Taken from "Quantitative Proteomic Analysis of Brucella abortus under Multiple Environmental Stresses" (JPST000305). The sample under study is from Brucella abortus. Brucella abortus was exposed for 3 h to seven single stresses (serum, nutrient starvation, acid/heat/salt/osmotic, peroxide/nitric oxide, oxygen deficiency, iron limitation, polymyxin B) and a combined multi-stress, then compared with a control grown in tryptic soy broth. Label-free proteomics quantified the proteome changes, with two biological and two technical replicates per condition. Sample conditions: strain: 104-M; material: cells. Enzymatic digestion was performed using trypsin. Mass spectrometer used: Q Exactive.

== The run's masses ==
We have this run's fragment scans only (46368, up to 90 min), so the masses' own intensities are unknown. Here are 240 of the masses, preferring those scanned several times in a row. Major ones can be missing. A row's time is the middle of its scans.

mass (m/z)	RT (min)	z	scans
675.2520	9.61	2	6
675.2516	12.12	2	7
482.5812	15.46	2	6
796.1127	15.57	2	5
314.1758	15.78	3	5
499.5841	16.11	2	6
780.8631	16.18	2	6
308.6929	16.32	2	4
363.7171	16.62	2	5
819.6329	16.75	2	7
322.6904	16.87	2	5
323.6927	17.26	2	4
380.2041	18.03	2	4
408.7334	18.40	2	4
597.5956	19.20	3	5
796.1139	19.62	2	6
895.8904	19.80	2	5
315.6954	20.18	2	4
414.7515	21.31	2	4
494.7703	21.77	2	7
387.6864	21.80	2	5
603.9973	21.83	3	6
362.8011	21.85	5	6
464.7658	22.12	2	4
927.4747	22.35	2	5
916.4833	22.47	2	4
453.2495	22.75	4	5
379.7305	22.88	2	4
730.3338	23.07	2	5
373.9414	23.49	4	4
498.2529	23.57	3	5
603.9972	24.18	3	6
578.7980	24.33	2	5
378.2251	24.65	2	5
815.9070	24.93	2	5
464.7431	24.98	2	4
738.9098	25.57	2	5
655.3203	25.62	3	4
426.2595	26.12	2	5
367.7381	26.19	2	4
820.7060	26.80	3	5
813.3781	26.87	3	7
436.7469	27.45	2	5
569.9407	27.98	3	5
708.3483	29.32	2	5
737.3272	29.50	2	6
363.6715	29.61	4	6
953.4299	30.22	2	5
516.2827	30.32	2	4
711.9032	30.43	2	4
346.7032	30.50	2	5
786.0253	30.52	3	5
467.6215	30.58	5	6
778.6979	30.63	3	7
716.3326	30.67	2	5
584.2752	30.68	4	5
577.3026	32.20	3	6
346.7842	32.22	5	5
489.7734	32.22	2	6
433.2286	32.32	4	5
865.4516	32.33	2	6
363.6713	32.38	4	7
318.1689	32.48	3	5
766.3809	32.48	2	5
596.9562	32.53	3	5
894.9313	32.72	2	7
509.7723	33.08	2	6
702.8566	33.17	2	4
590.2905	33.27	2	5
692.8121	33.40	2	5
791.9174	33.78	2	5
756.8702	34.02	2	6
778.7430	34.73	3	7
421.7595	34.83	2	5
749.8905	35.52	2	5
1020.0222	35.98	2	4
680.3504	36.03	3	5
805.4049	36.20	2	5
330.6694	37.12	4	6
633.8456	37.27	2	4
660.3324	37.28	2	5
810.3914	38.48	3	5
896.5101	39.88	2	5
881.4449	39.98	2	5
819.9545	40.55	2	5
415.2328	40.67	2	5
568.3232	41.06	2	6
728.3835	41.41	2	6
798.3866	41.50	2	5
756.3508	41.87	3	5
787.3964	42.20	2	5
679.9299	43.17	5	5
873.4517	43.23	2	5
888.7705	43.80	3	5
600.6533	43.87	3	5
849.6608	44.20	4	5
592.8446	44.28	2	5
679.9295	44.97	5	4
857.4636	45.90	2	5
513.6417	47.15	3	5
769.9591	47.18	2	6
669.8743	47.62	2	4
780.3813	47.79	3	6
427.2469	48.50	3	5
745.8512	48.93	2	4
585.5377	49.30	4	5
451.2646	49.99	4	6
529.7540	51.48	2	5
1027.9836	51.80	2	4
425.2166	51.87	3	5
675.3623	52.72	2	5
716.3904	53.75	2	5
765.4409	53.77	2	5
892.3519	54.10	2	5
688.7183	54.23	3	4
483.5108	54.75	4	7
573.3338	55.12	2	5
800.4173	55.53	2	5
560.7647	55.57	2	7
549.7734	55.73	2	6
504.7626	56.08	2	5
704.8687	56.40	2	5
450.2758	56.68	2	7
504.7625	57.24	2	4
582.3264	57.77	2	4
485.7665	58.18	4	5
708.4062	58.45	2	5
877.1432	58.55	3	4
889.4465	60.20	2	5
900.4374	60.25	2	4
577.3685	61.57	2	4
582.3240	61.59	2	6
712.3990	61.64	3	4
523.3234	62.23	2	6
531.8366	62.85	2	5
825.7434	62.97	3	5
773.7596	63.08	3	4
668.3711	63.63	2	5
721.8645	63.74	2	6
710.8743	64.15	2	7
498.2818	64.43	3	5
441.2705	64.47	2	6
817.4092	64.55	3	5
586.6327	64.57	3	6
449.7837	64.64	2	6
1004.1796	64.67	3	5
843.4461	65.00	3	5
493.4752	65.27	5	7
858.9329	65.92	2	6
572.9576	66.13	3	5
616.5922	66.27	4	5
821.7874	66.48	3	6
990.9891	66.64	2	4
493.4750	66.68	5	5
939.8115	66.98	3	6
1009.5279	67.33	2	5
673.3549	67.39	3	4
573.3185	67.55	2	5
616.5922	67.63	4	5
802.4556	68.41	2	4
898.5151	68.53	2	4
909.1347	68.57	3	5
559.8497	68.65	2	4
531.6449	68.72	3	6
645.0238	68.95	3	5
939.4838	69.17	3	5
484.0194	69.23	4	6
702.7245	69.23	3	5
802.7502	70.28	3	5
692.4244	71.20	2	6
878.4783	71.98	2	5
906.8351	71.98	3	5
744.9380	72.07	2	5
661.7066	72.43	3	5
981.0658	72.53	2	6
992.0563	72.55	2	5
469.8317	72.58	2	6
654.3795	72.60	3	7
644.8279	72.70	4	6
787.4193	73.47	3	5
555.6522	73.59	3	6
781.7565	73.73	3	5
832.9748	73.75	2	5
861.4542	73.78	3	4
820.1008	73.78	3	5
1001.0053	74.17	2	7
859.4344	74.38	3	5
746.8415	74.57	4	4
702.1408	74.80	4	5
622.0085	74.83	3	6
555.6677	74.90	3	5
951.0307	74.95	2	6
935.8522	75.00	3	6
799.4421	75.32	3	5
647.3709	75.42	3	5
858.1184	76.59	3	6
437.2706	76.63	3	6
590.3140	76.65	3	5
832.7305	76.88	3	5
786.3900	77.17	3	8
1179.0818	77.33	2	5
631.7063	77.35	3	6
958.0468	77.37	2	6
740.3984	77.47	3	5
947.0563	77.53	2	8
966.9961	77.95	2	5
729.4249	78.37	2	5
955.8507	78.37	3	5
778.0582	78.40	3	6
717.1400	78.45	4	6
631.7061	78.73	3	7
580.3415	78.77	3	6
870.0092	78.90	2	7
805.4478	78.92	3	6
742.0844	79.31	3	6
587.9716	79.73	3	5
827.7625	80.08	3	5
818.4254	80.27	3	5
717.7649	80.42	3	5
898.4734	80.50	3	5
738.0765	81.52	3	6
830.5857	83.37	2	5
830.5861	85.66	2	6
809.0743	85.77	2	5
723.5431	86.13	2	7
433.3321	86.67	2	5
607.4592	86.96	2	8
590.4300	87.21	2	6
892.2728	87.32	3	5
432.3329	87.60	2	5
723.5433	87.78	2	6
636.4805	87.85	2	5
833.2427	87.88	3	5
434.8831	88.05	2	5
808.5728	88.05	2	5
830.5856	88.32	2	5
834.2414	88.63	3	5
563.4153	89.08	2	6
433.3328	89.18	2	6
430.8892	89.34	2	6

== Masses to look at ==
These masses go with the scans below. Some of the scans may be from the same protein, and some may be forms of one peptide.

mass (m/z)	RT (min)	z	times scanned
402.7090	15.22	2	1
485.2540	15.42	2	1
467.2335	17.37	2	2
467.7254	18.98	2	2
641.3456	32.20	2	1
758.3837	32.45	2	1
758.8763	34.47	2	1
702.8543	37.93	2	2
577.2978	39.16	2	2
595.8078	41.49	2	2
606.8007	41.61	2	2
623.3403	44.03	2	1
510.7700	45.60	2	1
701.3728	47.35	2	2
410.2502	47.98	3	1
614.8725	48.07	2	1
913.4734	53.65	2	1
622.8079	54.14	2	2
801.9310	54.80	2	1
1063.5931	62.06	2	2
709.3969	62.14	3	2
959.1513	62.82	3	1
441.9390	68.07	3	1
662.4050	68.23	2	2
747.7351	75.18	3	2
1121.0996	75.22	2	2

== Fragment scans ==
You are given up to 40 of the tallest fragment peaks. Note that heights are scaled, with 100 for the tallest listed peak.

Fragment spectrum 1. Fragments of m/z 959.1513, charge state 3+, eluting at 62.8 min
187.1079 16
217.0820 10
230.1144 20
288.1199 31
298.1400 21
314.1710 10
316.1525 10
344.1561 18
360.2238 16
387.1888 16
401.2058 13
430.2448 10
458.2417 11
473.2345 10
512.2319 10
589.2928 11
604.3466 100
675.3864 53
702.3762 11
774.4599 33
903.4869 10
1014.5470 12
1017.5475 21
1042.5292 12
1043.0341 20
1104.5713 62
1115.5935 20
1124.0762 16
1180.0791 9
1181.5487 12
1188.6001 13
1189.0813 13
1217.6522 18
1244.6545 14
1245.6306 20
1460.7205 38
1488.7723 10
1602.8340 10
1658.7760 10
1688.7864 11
Best hit: VSEALEYGMVGHNTGLISNEVAPFGGVK 99%
Protein: GabD, succinate-semialdehyde dehydrogenase (gabD, Q57BN6)
Peaks accounted for: 360.22 -> y4 | 604.35 -> y6 | 675.39 -> y7 | 774.46 -> y8 | 903.49 -> y9 | 1017.55 -> y10 | 1104.57 -> y11 | 1217.65 -> y12 | 1602.83 -> y16 | 1042.53 -> y21 2+ | 1124.08 -> y22 2+ | 1188.60 -> y23 2+ | 187.11 -> b2 | 316.15 -> b3 | 387.19 -> b4 | 1658.78 -> b16 | 1180.08 -> y23-NH3 2+ | 298.14 -> b3-H2O | 217.08 -> int(SE) | 288.12 -> int(SEA) | 314.17 -> int(EAL) | 401.21 -> int(SEAL) | 458.24 -> int(PFGGV) | 1043.03 -> y21 2+ isotope

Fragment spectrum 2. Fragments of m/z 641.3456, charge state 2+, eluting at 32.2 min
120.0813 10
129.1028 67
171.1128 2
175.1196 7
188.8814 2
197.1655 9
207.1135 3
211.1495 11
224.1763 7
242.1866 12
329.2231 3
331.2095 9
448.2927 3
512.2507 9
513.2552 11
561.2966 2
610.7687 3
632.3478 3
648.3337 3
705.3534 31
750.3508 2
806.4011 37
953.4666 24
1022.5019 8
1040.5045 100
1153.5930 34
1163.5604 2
Best hit: KLSFTGSTEVGR 99%
Protein: GabD, succinate-semialdehyde dehydrogenase (gabD, Q57BN6)
Peaks accounted for: 175.12 -> y1 | 331.21 -> y3 | 561.30 -> y5 | 648.33 -> y6 | 705.35 -> y7 | 806.40 -> y8 | 953.47 -> y9 | 1040.50 -> y10 | 1153.59 -> y11 | 242.19 -> b2 | 329.22 -> b3 | 1022.50 -> y10-H2O | 224.18 -> b2-H2O | 120.08 -> immonium F

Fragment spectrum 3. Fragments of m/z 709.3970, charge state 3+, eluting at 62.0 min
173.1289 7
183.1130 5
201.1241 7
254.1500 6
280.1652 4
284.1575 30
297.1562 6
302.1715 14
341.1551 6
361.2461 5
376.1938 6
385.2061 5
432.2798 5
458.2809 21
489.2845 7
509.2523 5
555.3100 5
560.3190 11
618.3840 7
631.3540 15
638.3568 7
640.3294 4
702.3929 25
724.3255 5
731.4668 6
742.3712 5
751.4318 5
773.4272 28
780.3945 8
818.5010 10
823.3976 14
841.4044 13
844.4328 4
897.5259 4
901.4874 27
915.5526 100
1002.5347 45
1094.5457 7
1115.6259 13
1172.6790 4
Best hit: VTNPADGSVIGTVPSLSVATIK 90%
Protein: GabD, succinate-semialdehyde dehydrogenase (gabD, Q57BN6)
Peaks accounted for: 361.25 -> y3 | 432.28 -> y4 | 618.38 -> y6 | 731.47 -> y7 | 818.50 -> y8 | 915.55 -> y9 | 458.28 -> y9 2+ | 201.12 -> b2 | 841.40 -> b9 | 183.11 -> b2-H2O | 297.16 -> b3-H2O | 724.33 -> b8-H2O | 823.40 -> b9-H2O | 1094.55 -> b12-H2O | 173.13 -> a2 | 385.21 -> int(TVPS)

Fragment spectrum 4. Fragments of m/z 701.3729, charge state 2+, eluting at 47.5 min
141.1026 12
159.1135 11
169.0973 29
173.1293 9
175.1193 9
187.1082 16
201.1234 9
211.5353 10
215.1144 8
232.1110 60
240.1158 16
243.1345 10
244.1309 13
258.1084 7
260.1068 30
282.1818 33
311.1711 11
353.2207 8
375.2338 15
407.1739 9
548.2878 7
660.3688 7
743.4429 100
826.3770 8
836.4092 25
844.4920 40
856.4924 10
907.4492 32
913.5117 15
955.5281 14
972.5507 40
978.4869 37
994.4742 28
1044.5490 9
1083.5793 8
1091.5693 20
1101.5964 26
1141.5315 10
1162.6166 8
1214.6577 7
Best hit: AAPALAAGC(cam)TMIVR 90%
Protein: GabD, succinate-semialdehyde dehydrogenase (gabD, Q57BN6)
Peaks accounted for: 175.12 -> y1 | 836.41 -> y7 | 907.45 -> y8 | 978.49 -> y9 | 1091.57 -> y10 | 1162.62 -> y11 | 311.17 -> b4

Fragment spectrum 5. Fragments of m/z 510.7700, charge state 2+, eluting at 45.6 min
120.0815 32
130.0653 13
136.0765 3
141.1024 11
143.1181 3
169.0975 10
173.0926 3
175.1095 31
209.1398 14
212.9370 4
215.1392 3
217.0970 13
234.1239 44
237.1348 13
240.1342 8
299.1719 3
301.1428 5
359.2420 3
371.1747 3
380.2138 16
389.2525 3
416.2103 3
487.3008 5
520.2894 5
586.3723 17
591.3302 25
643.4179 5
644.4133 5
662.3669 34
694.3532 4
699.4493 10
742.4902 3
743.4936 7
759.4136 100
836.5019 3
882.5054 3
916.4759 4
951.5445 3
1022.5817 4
Best hit: NFPAAMITR 99%
Protein: GabD, succinate-semialdehyde dehydrogenase (gabD, Q57BN6)
Peaks accounted for: 389.25 -> y3 | 520.29 -> y4 | 591.33 -> y5 | 662.37 -> y6 | 759.41 -> y7 | 380.21 -> y7 2+ | 234.12 -> a2 | 141.10 -> int(PA-CO) | 169.10 -> int(PA) | 215.14 -> int(IT) | 240.13 -> int(PAA) | 371.17 -> int(PAAM) | 120.08 -> immonium F

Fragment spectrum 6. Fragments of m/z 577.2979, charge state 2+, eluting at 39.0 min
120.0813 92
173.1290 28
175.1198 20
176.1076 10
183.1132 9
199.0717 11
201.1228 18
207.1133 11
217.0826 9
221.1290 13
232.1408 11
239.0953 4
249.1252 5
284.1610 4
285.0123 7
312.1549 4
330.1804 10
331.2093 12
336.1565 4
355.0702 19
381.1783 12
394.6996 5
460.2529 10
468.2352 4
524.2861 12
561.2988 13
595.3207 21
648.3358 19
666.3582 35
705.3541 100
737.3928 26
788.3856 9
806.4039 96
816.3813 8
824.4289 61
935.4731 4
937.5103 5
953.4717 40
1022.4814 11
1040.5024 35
Relative to scan 2, this peptide measures about 128.10 Da lighter. The peaks in common include that scan's y1, y3, y5, y6, y7, y8, y9 and y10. Moved by the same mass: scan 2's b3 to 201.12 (b2 here).
Best hit: LSFTGSTEVGR 99%
Protein: GabD, succinate-semialdehyde dehydrogenase (gabD, Q57BN6)
Peaks accounted for: 175.12 -> y1 | 232.14 -> y2 | 331.21 -> y3 | 460.25 -> y4 | 561.30 -> y5 | 648.34 -> y6 | 705.35 -> y7 | 806.40 -> y8 | 953.47 -> y9 | 1040.50 -> y10 | 201.12 -> b2 | 788.39 -> y8-H2O | 394.70 -> y8-H2O 2+ | 468.24 -> y9-H2O 2+ | 183.11 -> b2-H2O | 330.18 -> b3-H2O | 173.13 -> a2 | 221.13 -> int(FT-CO) | 249.13 -> int(FT) | 336.16 -> int(SFT) | 120.08 -> immonium F
Further peaks fit a co-eluting peptide: ESISAAASYVR/2 at m/z 577.30, with 217.08 -> b2 | 524.29 -> y4 | 595.32 -> y5 | 666.36 -> y6 | 737.39 -> y7 | 824.43 -> y8 | 937.51 -> y9

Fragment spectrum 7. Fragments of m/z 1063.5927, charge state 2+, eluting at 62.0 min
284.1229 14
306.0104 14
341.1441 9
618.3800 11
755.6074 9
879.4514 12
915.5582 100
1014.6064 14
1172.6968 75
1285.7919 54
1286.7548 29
Best hit: VTNPADGSVIGTVPSLSVATIK 60%
Protein: GabD, succinate-semialdehyde dehydrogenase (gabD, Q57BN6), if the peptide is right
Peaks accounted for: 618.38 -> y6 | 915.56 -> y9 | 1014.61 -> y10 | 1172.70 -> y12 | 1285.79 -> y13

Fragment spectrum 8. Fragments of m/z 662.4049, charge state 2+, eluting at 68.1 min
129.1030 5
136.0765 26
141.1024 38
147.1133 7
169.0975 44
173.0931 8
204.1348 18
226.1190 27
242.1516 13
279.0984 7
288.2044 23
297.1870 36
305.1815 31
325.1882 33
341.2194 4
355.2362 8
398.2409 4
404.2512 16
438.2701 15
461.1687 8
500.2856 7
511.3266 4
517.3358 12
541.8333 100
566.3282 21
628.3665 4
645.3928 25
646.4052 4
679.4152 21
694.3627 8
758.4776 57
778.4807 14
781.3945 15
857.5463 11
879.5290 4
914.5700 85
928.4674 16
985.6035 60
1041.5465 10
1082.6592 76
Best hit: AGIPAGVLQIVTGK 99%
Protein: GabD, succinate-semialdehyde dehydrogenase (gabD, Q57BN6)
Peaks accounted for: 147.11 -> y1 | 204.13 -> y2 | 305.18 -> y3 | 404.25 -> y4 | 517.34 -> y5 | 645.39 -> y6 | 758.48 -> y7 | 857.55 -> y8 | 914.57 -> y9 | 985.60 -> y10 | 1082.66 -> y11 | 541.83 -> y11 2+ | 242.15 -> b3 | 566.33 -> b7 | 679.42 -> b8 | 129.10 -> y1-H2O | 628.37 -> y6-NH3 | 141.10 -> int(PA-CO) | 169.10 -> int(PA) | 226.12 -> int(PAG) | 325.19 -> int(PAGV) | 341.22 -> int(VLQ) | 355.24 -> int(LQI) | 398.24 -> int(GVLQ) | 438.27 -> int(PAGVL)
Further peaks fit a co-eluting peptide: EAYDMYGILFSGHPDLR/3 at m/z 661.98, with 288.20 -> y2 | 500.29 -> y4 | 694.36 -> y6 | 781.39 -> y7 | 928.47 -> y8 | 1041.55 -> y9

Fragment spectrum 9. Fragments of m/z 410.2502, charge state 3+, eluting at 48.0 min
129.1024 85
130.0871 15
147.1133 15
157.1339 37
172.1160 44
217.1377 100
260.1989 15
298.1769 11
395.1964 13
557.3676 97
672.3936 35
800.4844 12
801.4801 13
Best hit: MLALKDPSLLK 99%
Protein: GabD, succinate-semialdehyde dehydrogenase (gabD, Q57BN6)
Peaks accounted for: 147.11 -> y1 | 260.20 -> y2 | 557.37 -> y5 | 672.39 -> y6 | 800.48 -> y7 | 129.10 -> y1-H2O | 130.09 -> y1-NH3 | 217.14 -> a2 | 298.18 -> int(PSL)

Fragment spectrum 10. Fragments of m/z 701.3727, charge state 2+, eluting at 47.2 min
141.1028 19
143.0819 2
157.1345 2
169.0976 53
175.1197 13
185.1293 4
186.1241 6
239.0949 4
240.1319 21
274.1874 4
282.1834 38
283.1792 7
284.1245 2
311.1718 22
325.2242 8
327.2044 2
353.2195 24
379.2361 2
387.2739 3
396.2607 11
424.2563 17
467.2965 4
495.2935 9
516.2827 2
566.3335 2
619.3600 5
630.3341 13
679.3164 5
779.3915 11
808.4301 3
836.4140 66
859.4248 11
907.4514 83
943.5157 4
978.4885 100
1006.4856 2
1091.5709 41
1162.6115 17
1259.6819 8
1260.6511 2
The same precursor as scan 4 and at about the same time. The peaks in common include that scan's b4, y1, y7, y8, y9, y10 and y11.
Best hit: AAPALAAGC(cam)TMIVR 99%
Protein: GabD, succinate-semialdehyde dehydrogenase (gabD, Q57BN6)
Peaks accounted for: 175.12 -> y1 | 274.19 -> y2 | 387.27 -> y3 | 619.36 -> y5 | 779.39 -> y6 | 836.41 -> y7 | 907.45 -> y8 | 978.49 -> y9 | 1091.57 -> y10 | 1162.61 -> y11 | 630.33 -> y12 2+ | 143.08 -> b2 | 240.13 -> b3 | 311.17 -> b4 | 424.26 -> b5 | 495.29 -> b6 | 566.33 -> b7 | 283.18 -> a4 | 396.26 -> a5 | 467.30 -> a6 | 141.10 -> int(AP-CO) | 157.13 -> int(AL-CO) | 169.10 -> int(AP) | 185.13 -> int(AL) | 282.18 -> int(PAL) | 327.20 -> int(ALAA) | 353.22 -> int(APAL)

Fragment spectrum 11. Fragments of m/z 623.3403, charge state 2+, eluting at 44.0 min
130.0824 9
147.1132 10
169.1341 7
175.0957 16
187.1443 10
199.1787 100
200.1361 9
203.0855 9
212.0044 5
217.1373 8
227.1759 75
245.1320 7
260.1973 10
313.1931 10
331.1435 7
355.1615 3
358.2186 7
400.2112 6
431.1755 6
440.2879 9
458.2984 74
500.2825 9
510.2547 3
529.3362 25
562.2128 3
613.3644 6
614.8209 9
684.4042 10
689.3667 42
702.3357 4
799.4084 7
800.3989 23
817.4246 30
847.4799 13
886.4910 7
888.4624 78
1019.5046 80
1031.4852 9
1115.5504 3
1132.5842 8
Best hit: LLMAQC(cam)APTIK 99%
Protein: GabD, succinate-semialdehyde dehydrogenase (gabD, Q57BN6)
Peaks accounted for: 147.11 -> y1 | 260.20 -> y2 | 458.30 -> y4 | 529.34 -> y5 | 689.37 -> y6 | 817.42 -> y7 | 888.46 -> y8 | 1019.50 -> y9 | 510.25 -> y9 2+ | 1132.58 -> y10 | 227.18 -> b2 | 358.22 -> b3 | 440.29 -> y4-H2O | 799.41 -> y7-H2O | 800.40 -> y7-NH3 | 400.21 -> y7-H2O 2+ | 199.18 -> a2 | 614.82 -> precursor-NH3 2+ | 203.09 -> int(MA) | 217.14 -> int(LM-CO) | 245.13 -> int(LM) | 331.14 -> int(MAQ)

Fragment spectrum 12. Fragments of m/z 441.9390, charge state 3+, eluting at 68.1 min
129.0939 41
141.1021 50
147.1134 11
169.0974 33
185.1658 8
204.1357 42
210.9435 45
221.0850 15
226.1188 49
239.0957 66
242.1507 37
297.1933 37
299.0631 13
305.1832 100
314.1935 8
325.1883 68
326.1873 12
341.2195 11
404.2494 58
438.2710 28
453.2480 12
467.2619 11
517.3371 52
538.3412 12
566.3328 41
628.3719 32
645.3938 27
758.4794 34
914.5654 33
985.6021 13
Same neutral mass as scan 8, at another charge and at about the same time. Recurring here: that scan's y2, y3, y4, y5, y6, y7, y9 and y10.
Best hit: AGIPAGVLQIVTGK 99%
Protein: GabD, succinate-semialdehyde dehydrogenase (gabD, Q57BN6)
Peaks accounted for: 147.11 -> y1 | 204.14 -> y2 | 305.18 -> y3 | 404.25 -> y4 | 517.34 -> y5 | 645.39 -> y6 | 758.48 -> y7 | 914.57 -> y9 | 985.60 -> y10 | 242.15 -> b3 | 467.26 -> b6 | 566.33 -> b7 | 628.37 -> y6-NH3 | 314.19 -> y6-H2O 2+ | 141.10 -> int(PA-CO) | 169.10 -> int(PA) | 226.12 -> int(PAG) | 325.19 -> int(PAGV) | 341.22 -> int(VLQ) | 438.27 -> int(PAGVL)

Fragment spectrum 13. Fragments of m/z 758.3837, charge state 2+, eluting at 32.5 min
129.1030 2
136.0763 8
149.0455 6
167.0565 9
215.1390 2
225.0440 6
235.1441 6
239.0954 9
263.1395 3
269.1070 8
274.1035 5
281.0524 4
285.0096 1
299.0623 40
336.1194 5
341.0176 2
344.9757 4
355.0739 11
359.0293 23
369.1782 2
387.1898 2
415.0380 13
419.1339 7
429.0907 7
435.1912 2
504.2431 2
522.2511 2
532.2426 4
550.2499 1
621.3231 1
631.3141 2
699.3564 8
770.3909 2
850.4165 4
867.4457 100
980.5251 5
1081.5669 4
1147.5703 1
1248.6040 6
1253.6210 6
Best hit: VYGDTIPAPQNGQR 90%
Protein: GabD, succinate-semialdehyde dehydrogenase (gabD, Q57BN6)
Peaks accounted for: 699.36 -> y6 | 770.39 -> y7 | 867.45 -> y8 | 980.53 -> y9 | 1081.57 -> y10 | 1253.62 -> y12 | 263.14 -> b2 | 435.19 -> b4 | 850.42 -> y8-NH3 | 631.31 -> b6-H2O | 235.14 -> a2 | 215.14 -> int(TI) | 274.10 -> int(GDT) | 336.12 -> int(YGD) | 387.19 -> int(GDTI) | 136.08 -> immonium Y

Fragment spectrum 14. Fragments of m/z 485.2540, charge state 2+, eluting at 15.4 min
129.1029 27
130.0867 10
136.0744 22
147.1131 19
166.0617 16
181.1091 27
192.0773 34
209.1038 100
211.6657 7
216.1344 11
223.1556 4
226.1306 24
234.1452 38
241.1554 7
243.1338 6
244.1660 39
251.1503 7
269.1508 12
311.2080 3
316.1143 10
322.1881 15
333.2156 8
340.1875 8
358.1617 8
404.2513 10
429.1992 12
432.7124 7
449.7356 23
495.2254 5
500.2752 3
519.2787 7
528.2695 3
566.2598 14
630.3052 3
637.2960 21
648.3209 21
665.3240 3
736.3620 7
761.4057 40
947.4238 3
Best hit: AHIEDAVSK 99%
Protein: GabD, succinate-semialdehyde dehydrogenase (gabD, Q57BN6)
Peaks accounted for: 147.11 -> y1 | 234.15 -> y2 | 333.22 -> y3 | 404.25 -> y4 | 519.28 -> y5 | 648.32 -> y6 | 761.41 -> y7 | 449.74 -> y8 2+ | 209.10 -> b2 | 322.19 -> b3 | 566.26 -> b5 | 637.30 -> b6 | 736.36 -> b7 | 129.10 -> y1-H2O | 130.09 -> y1-NH3 | 216.13 -> y2-H2O | 630.31 -> y6-H2O | 181.11 -> a2 | 223.16 -> int(HI-CO) | 243.13 -> int(IE) | 251.15 -> int(HI) | 316.11 -> int(EDA) | 358.16 -> int(IED) | 429.20 -> int(IEDA)

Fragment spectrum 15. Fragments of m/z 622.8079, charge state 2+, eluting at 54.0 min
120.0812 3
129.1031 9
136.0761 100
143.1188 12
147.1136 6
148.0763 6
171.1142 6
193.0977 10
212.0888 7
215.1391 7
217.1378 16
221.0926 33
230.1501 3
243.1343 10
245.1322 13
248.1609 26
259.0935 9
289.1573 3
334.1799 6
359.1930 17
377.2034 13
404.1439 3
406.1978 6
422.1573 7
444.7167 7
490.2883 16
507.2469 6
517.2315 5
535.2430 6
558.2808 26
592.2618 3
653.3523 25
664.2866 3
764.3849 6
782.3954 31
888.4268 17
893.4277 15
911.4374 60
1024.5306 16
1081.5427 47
Best hit: YGIEEYLETK 99%
Protein: GabD, succinate-semialdehyde dehydrogenase (gabD, Q57BN6)
Peaks accounted for: 147.11 -> y1 | 248.16 -> y2 | 377.20 -> y3 | 490.29 -> y4 | 653.35 -> y5 | 782.40 -> y6 | 911.44 -> y7 | 1024.53 -> y8 | 1081.54 -> y9 | 221.09 -> b2 | 334.18 -> b3 | 592.26 -> b5 | 129.10 -> y1-H2O | 230.15 -> y2-H2O | 359.19 -> y3-H2O | 764.38 -> y6-H2O | 893.43 -> y7-H2O | 193.10 -> a2 | 143.12 -> int(GI-CO) | 171.11 -> int(GI) | 215.14 -> int(IE-CO) | 243.13 -> int(IE) | 259.09 -> int(EE) | 404.14 -> int(EEY-H2O) | 406.20 -> int(EYL) | 422.16 -> int(EEY) | 507.25 -> int(YLET) | 535.24 -> int(IEEY) | 136.08 -> immonium Y

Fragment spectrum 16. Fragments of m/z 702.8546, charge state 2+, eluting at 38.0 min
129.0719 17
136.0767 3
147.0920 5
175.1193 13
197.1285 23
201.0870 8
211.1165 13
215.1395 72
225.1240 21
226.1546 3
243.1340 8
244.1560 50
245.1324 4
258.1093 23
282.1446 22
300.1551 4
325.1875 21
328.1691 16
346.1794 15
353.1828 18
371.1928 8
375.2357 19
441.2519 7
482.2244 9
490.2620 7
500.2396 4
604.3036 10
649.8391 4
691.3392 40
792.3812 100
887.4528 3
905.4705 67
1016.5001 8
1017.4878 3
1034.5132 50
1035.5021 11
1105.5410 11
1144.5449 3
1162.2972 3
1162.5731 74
Best hit: EIGAELTSNDTVR 99%
Protein: GabD, succinate-semialdehyde dehydrogenase (gabD, Q57BN6)
Peaks accounted for: 175.12 -> y1 | 375.24 -> y3 | 490.26 -> y4 | 604.30 -> y5 | 691.34 -> y6 | 792.38 -> y7 | 905.47 -> y8 | 1034.51 -> y9 | 1105.54 -> y10 | 1162.57 -> y11 | 243.13 -> b2 | 300.16 -> b3 | 371.19 -> b4 | 500.24 -> b5 | 887.45 -> y8-H2O | 1016.50 -> y9-H2O | 1017.49 -> y9-NH3 | 225.12 -> b2-H2O | 282.14 -> b3-H2O | 353.18 -> b4-H2O | 482.22 -> b5-H2O | 215.14 -> a2 | 201.09 -> int(AE) | 258.11 -> int(GAE)

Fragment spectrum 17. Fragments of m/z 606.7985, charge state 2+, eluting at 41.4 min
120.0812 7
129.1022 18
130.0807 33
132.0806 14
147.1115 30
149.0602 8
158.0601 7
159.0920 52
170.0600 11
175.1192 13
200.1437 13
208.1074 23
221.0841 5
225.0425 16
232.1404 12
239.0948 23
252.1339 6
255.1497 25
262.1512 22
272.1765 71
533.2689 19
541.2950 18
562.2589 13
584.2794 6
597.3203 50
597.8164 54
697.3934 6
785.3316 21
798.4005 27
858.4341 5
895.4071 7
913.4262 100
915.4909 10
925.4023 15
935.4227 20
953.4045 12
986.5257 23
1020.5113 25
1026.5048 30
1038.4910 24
Best hit: WIDAADGTTIK plus a sodium ion in place of a proton (+21.982 Da), site not determined 90%
Protein: GabD, succinate-semialdehyde dehydrogenase (gabD, Q57BN6)
Peaks accounted for: 147.11 -> y1 | 798.40 -> y8 | 913.43 -> y9 | 1026.50 -> y10 | 953.40 -> b9 | 129.10 -> y1-H2O | 895.41 -> y9-H2O | 272.18 -> a2 | 925.40 -> a9 | 159.09 -> immonium W

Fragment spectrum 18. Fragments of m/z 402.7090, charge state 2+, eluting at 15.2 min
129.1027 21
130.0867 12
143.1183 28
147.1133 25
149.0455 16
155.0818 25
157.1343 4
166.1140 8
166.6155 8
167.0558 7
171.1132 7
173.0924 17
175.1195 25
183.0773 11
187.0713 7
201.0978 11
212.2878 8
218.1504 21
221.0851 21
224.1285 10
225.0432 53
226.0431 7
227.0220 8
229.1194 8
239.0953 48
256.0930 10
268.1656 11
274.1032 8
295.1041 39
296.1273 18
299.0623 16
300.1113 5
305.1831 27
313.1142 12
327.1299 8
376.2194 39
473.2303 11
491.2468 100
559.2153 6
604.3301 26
Best hit: EAIDASAK 99%
Protein: GabD, succinate-semialdehyde dehydrogenase (gabD, Q57BN6)
Peaks accounted for: 147.11 -> y1 | 218.15 -> y2 | 305.18 -> y3 | 376.22 -> y4 | 491.25 -> y5 | 604.33 -> y6 | 129.10 -> y1-H2O | 130.09 -> y1-NH3 | 183.08 -> b2-H2O | 173.09 -> a2 | 256.09 -> int(DAS-H2O) | 274.10 -> int(DAS)

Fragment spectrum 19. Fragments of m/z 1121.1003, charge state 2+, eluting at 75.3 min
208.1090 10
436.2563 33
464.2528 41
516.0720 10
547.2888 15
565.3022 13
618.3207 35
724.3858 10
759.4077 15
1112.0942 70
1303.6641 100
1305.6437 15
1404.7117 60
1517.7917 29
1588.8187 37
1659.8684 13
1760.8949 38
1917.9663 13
Best hit: QPVGVTAAITPWNFPAAMITR 90%
Protein: GabD, succinate-semialdehyde dehydrogenase (gabD, Q57BN6)
Peaks accounted for: 759.41 -> y7 | 1303.66 -> y11 | 1404.71 -> y12 | 1517.79 -> y13 | 1588.82 -> y14 | 1659.87 -> y15 | 1760.89 -> y16 | 724.39 -> b8 | 208.11 -> b2-H2O | 464.25 -> b5-NH3 | 565.30 -> b6-NH3 | 1112.09 -> precursor-H2O 2+

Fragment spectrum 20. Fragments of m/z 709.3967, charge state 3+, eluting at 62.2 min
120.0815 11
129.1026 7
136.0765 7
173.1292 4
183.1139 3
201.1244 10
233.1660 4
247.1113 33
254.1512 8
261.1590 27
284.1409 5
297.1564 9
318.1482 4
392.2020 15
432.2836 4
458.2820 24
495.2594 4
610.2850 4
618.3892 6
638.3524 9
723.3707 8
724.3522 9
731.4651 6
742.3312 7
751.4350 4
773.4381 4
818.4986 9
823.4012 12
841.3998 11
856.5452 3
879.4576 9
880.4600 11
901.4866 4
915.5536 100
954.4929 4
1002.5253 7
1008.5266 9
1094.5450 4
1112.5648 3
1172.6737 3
The same precursor as scan 3 and at about the same time. Shared peaks include scan 3's b2, b9, y4, y6, y7, y8, y9 and y9 2+.
Best hit: VTNPADGSVIGTVPSLSVATIK 90%
Protein: GabD, succinate-semialdehyde dehydrogenase (gabD, Q57BN6)
Peaks accounted for: 432.28 -> y4 | 618.39 -> y6 | 731.47 -> y7 | 818.50 -> y8 | 915.55 -> y9 | 458.28 -> y9 2+ | 1172.67 -> y12 | 201.12 -> b2 | 742.33 -> b8 | 841.40 -> b9 | 954.49 -> b10 | 1112.56 -> b12 | 129.10 -> y1-H2O | 183.11 -> b2-H2O | 297.16 -> b3-H2O | 823.40 -> b9-H2O | 1094.55 -> b12-H2O | 173.13 -> a2
Further peaks fit a co-eluting peptide: VWTEGGDADALGAGVLDAYNK/3 at m/z 708.01, with 261.16 -> y2 | 495.26 -> y4 | 610.29 -> y5 | 723.37 -> y6 | 879.46 -> y8

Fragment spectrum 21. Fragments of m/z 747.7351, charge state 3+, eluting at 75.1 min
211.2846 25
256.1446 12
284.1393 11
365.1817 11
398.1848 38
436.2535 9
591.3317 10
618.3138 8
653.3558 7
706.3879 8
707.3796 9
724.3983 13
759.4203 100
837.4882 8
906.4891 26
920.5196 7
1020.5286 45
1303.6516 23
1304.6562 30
Same neutral mass as scan 19, at another charge and at about the same time. The peaks in common include scan 19's b8, y7 and y11.
Best hit: QPVGVTAAITPWNFPAAMITR 90%
Protein: GabD, succinate-semialdehyde dehydrogenase (gabD, Q57BN6)
Peaks accounted for: 591.33 -> y5 | 759.42 -> y7 | 906.49 -> y8 | 1020.53 -> y9 | 1303.65 -> y11 | 653.36 -> b7 | 724.40 -> b8 | 837.49 -> b9 | 365.18 -> b4-NH3 | 706.39 -> b8-H2O | 707.38 -> b8-NH3 | 920.52 -> b10-H2O | 256.14 -> int(PW-CO) | 284.14 -> int(PW) | 398.18 -> int(PWN) | 1304.66 -> y11 isotope

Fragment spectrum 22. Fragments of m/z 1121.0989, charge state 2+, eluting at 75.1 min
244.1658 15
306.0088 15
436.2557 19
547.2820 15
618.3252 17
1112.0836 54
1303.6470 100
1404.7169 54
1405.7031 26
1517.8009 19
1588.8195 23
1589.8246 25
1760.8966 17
The same precursor as scan 19 and at about the same time. The peaks in common include scan 19's y11, y12, y13, y14 and y16.
Best hit: QPVGVTAAITPWNFPAAMITR 90%
Protein: GabD, succinate-semialdehyde dehydrogenase (gabD, Q57BN6)
Peaks accounted for: 1303.65 -> y11 | 1404.72 -> y12 | 1517.80 -> y13 | 1588.82 -> y14 | 1760.90 -> y16 | 1112.08 -> precursor-H2O 2+ | 1589.82 -> y14 isotope

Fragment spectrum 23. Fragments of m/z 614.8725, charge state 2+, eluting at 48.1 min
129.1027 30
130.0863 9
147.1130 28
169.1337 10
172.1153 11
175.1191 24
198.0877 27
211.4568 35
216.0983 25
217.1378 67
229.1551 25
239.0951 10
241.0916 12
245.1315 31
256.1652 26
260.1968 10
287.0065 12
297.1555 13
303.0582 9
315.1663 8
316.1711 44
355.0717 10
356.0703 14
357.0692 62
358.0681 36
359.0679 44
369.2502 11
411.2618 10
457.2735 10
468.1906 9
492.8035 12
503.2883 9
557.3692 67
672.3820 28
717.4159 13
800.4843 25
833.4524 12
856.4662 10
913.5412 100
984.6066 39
The same neutral mass as scan 9, at another charge and at about the same time. Recurring here: scan 9's y1, y2, y5 and y7.
Best hit: MLALKDPSLLK 99%
Protein: GabD, succinate-semialdehyde dehydrogenase (gabD, Q57BN6)
Peaks accounted for: 147.11 -> y1 | 260.20 -> y2 | 557.37 -> y5 | 800.48 -> y7 | 984.61 -> y9 | 492.80 -> y9 2+ | 245.13 -> b2 | 316.17 -> b3 | 672.38 -> b6 | 856.47 -> b8 | 129.10 -> y1-H2O | 130.09 -> y1-NH3 | 217.14 -> a2 | 411.26 -> int(PSLL)

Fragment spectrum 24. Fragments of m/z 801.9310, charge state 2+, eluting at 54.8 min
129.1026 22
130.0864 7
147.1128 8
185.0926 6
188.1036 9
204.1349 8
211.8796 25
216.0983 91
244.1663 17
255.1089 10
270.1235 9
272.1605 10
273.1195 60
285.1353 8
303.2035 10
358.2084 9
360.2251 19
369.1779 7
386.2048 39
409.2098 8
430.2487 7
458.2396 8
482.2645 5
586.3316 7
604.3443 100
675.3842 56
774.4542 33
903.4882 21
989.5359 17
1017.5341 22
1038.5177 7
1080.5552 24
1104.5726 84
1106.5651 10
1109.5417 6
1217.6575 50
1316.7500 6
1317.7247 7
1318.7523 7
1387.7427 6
Against scan 1, the neutral mass is about 1272.58 Da lighter. The peaks in common include that scan's y4, y6, y7, y8, y9, y10, y11 and y12.
Best hit: NTGLISNEVAPFGGVK 99%
Protein: GabD, succinate-semialdehyde dehydrogenase (gabD, Q57BN6)
Peaks accounted for: 147.11 -> y1 | 303.20 -> y3 | 360.23 -> y4 | 604.34 -> y6 | 675.38 -> y7 | 774.45 -> y8 | 903.49 -> y9 | 1017.53 -> y10 | 1104.57 -> y11 | 1217.66 -> y12 | 216.10 -> b2 | 273.12 -> b3 | 386.20 -> b4 | 129.10 -> y1-H2O | 130.09 -> y1-NH3 | 255.11 -> b3-H2O | 369.18 -> b4-NH3 | 482.26 -> b5-NH3 | 188.10 -> a2 | 358.21 -> a4 | 272.16 -> int(TGL) | 458.24 -> int(PFGGV)

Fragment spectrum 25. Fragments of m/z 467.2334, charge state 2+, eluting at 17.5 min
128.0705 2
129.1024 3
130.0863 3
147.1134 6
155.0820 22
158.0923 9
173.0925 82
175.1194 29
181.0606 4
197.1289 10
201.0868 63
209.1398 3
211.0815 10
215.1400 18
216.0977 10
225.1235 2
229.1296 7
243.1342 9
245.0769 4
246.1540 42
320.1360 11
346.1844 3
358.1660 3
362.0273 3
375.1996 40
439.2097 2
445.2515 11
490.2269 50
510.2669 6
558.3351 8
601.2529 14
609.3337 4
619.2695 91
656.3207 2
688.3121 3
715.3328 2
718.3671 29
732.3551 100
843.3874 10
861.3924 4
Best hit: SQC(cam)LVNGR 90%
Protein: GabD, succinate-semialdehyde dehydrogenase (gabD, Q57BN6)
Peaks accounted for: 175.12 -> y1 | 346.18 -> y3 | 445.25 -> y4 | 558.34 -> y5 | 718.37 -> y6 | 216.10 -> b2 | 158.09 -> y1-NH3
Further peaks fit a co-eluting peptide: AEIEDEAR/2 at m/z 466.72, with 201.09 -> b2 | 246.15 -> y2 | 375.20 -> y3 | 490.23 -> y4 | 619.27 -> y5 | 732.36 -> y6 | 861.39 -> y7

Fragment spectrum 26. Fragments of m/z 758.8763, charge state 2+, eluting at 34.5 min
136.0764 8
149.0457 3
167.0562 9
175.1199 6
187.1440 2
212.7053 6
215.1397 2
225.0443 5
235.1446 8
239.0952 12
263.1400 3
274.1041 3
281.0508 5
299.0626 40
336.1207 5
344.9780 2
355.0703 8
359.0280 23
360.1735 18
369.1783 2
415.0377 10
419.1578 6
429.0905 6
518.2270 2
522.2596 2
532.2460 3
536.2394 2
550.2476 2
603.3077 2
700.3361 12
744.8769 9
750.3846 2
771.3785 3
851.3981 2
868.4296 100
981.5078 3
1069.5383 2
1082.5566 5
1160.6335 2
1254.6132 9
Relative to scan 13, this peptide measures about 0.99 Da heavier. Recurring here: that scan's b2. Moved by the same mass: scan 13's y6 to 700.34, y7 to 771.38, y8 to 868.43, y9 to 981.51, y10 to 1082.56.
Best hit: VYGDTIPAPQN(deam)GQR 95%
Protein: GabD, succinate-semialdehyde dehydrogenase (gabD, Q57BN6)
Peaks accounted for: 175.12 -> y1 | 700.34 -> y6 | 771.38 -> y7 | 868.43 -> y8 | 981.51 -> y9 | 1082.56 -> y10 | 1254.61 -> y12 | 263.14 -> b2 | 536.24 -> b5 | 851.40 -> y8-NH3 | 518.23 -> b5-H2O | 235.14 -> a2 | 187.14 -> int(TI-CO) | 215.14 -> int(TI) | 274.10 -> int(GDT) | 336.12 -> int(YGD) | 136.08 -> immonium Y

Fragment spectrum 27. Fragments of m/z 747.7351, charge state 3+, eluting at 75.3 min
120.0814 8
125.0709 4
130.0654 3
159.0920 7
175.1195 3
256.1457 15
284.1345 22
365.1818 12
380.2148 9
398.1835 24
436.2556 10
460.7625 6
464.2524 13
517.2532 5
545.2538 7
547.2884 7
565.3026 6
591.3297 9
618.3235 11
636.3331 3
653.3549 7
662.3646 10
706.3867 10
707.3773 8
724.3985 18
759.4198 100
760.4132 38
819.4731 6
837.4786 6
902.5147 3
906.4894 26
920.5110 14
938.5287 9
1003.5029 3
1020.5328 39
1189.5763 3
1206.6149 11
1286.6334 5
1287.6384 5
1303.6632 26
Same precursor as scan 21 and at about the same time. The peaks in common include that scan's b7, b8, b9, y5, y7, y8, y9 and y11.
Best hit: QPVGVTAAITPWNFPAAMITR 99%
Protein: GabD, succinate-semialdehyde dehydrogenase (gabD, Q57BN6)
Peaks accounted for: 175.12 -> y1 | 591.33 -> y5 | 662.36 -> y6 | 759.42 -> y7 | 380.21 -> y7 2+ | 906.49 -> y8 | 1020.53 -> y9 | 1206.61 -> y10 | 1303.66 -> y11 | 653.35 -> b7 | 724.40 -> b8 | 837.48 -> b9 | 938.53 -> b10 | 1003.50 -> y9-NH3 | 1189.58 -> y10-NH3 | 1286.63 -> y11-NH3 | 365.18 -> b4-NH3 | 464.25 -> b5-NH3 | 565.30 -> b6-NH3 | 636.33 -> b7-NH3 | 706.39 -> b8-H2O | 707.38 -> b8-NH3 | 819.47 -> b9-H2O | 920.51 -> b10-H2O | 398.18 -> int(PWN) | 545.25 -> int(PWNF) | 120.08 -> immonium F | 159.09 -> immonium W | 1287.64 -> y11-NH3 isotope

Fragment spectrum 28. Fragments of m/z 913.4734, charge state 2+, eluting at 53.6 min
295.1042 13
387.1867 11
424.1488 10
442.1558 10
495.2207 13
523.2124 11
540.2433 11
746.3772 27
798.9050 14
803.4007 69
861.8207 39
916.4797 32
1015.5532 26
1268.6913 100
Best hit: VGNGTEPGVVIGPMIEEK 90%
Protein: GabD, succinate-semialdehyde dehydrogenase (gabD, Q57BN6)
Peaks accounted for: 746.38 -> y6 | 803.40 -> y7 | 916.48 -> y8 | 1015.55 -> y9 | 1268.69 -> y12 | 387.19 -> y3-H2O | 540.24 -> b6-H2O

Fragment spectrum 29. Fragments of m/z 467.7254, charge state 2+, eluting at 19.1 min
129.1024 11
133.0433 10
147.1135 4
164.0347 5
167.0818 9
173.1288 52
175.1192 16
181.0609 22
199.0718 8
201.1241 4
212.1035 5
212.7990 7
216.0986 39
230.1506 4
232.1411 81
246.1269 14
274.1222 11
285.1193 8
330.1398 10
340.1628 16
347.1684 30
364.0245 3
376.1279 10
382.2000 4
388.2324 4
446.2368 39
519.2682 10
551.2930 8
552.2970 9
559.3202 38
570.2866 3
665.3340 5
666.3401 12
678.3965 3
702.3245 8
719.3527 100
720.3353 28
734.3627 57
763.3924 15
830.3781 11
Compared with scan 25, the neutral mass is about 0.98 Da heavier. Recurring here: that scan's b2 and y1. Shifted by that mass: that scan's y3 to 347.17, y4 to 446.24, y5 to 559.32, y6 to 719.35.
Best hit: SQC(cam)LVN(deam)GR 99%
Protein: GabD, succinate-semialdehyde dehydrogenase (gabD, Q57BN6)
Peaks accounted for: 175.12 -> y1 | 232.14 -> y2 | 347.17 -> y3 | 446.24 -> y4 | 559.32 -> y5 | 719.35 -> y6 | 216.10 -> b2 | 376.13 -> b3 | 330.14 -> y3-NH3 | 702.32 -> y6-NH3 | 830.38 -> y7-NH3 | 199.07 -> b2-NH3 | 246.13 -> int(C(cam)L-CO) | 274.12 -> int(C(cam)L) | 133.04 -> immonium C(cam)

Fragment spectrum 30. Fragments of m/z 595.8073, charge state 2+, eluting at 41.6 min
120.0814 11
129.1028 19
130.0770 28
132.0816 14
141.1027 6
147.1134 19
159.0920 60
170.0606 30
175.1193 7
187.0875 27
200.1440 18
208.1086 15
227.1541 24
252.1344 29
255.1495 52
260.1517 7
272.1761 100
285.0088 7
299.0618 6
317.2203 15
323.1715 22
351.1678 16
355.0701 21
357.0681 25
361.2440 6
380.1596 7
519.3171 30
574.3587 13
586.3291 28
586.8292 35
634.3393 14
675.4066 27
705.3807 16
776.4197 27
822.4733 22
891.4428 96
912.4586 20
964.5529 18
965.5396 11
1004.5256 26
Against scan 17, the neutral mass is about 21.98 Da lighter. Recurring here: that scan's y1. Moved by the same mass: that scan's y8 to 776.42, y9 to 891.44, y10 to 1004.53.
Best hit: WIDAADGTTIK 99%
Protein: GabD, succinate-semialdehyde dehydrogenase (gabD, Q57BN6)
Peaks accounted for: 147.11 -> y1 | 361.24 -> y3 | 519.32 -> y5 | 634.34 -> y6 | 705.38 -> y7 | 776.42 -> y8 | 891.44 -> y9 | 1004.53 -> y10 | 129.10 -> y1-H2O | 272.18 -> a2 | 159.09 -> immonium W

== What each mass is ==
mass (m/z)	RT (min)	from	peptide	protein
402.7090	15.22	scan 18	EAIDASAK	gabD
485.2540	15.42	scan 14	AHIEDAVSK	gabD
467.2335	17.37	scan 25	SQC(cam)LVNGR	gabD
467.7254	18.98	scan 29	SQC(cam)LVN(deam)GR	gabD
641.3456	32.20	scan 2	KLSFTGSTEVGR	gabD
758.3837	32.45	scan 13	VYGDTIPAPQNGQR	gabD
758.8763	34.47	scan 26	VYGDTIPAPQN(deam)GQR	gabD
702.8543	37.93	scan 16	EIGAELTSNDTVR	gabD
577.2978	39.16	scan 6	LSFTGSTEVGR	gabD
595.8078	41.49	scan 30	WIDAADGTTIK	gabD
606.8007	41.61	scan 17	WIDAADGTTIK with a sodium ion in place of a proton (+21.982 Da) (unlocalised)	gabD
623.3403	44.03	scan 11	LLMAQC(cam)APTIK	gabD
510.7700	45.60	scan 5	NFPAAMITR	gabD
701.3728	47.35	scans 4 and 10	AAPALAAGC(cam)TMIVR	gabD
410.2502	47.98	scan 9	MLALKDPSLLK	gabD
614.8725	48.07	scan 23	MLALKDPSLLK	gabD
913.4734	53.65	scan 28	VGNGTEPGVVIGPMIEEK	gabD
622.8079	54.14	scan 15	YGIEEYLETK	gabD
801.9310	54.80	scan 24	NTGLISNEVAPFGGVK	gabD
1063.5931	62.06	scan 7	VTNPADGSVIGTVPSLSVATIK (uncertain)	gabD, if the peptide is right
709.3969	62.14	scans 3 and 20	VTNPADGSVIGTVPSLSVATIK	gabD
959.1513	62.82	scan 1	VSEALEYGMVGHNTGLISNEVAPFGGVK	gabD
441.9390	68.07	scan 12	AGIPAGVLQIVTGK	gabD
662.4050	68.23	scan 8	AGIPAGVLQIVTGK	gabD
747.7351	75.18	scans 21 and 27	QPVGVTAAITPWNFPAAMITR	gabD
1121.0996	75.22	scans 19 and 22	QPVGVTAAITPWNFPAAMITR	gabD

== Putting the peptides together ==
- Scans 1, 2, 3, 4, 5, 6, 8, 9, 10, 11, 12, 13, 14, 15, 16, 17, 18, 19, 20, 21, 22, 23, 24, 25, 26, 27, 28, 29 and 30: 19 peptides of GabD, succinate-semialdehyde dehydrogenase (gabD, Q57BN6). These scans cover residues 1-60, 127-140, 146-166, 168-181, 200-213, 216-251, 319-336, 343-351, 428-455 and 466-475 of its 483 residues. Scan 7 may belong here too.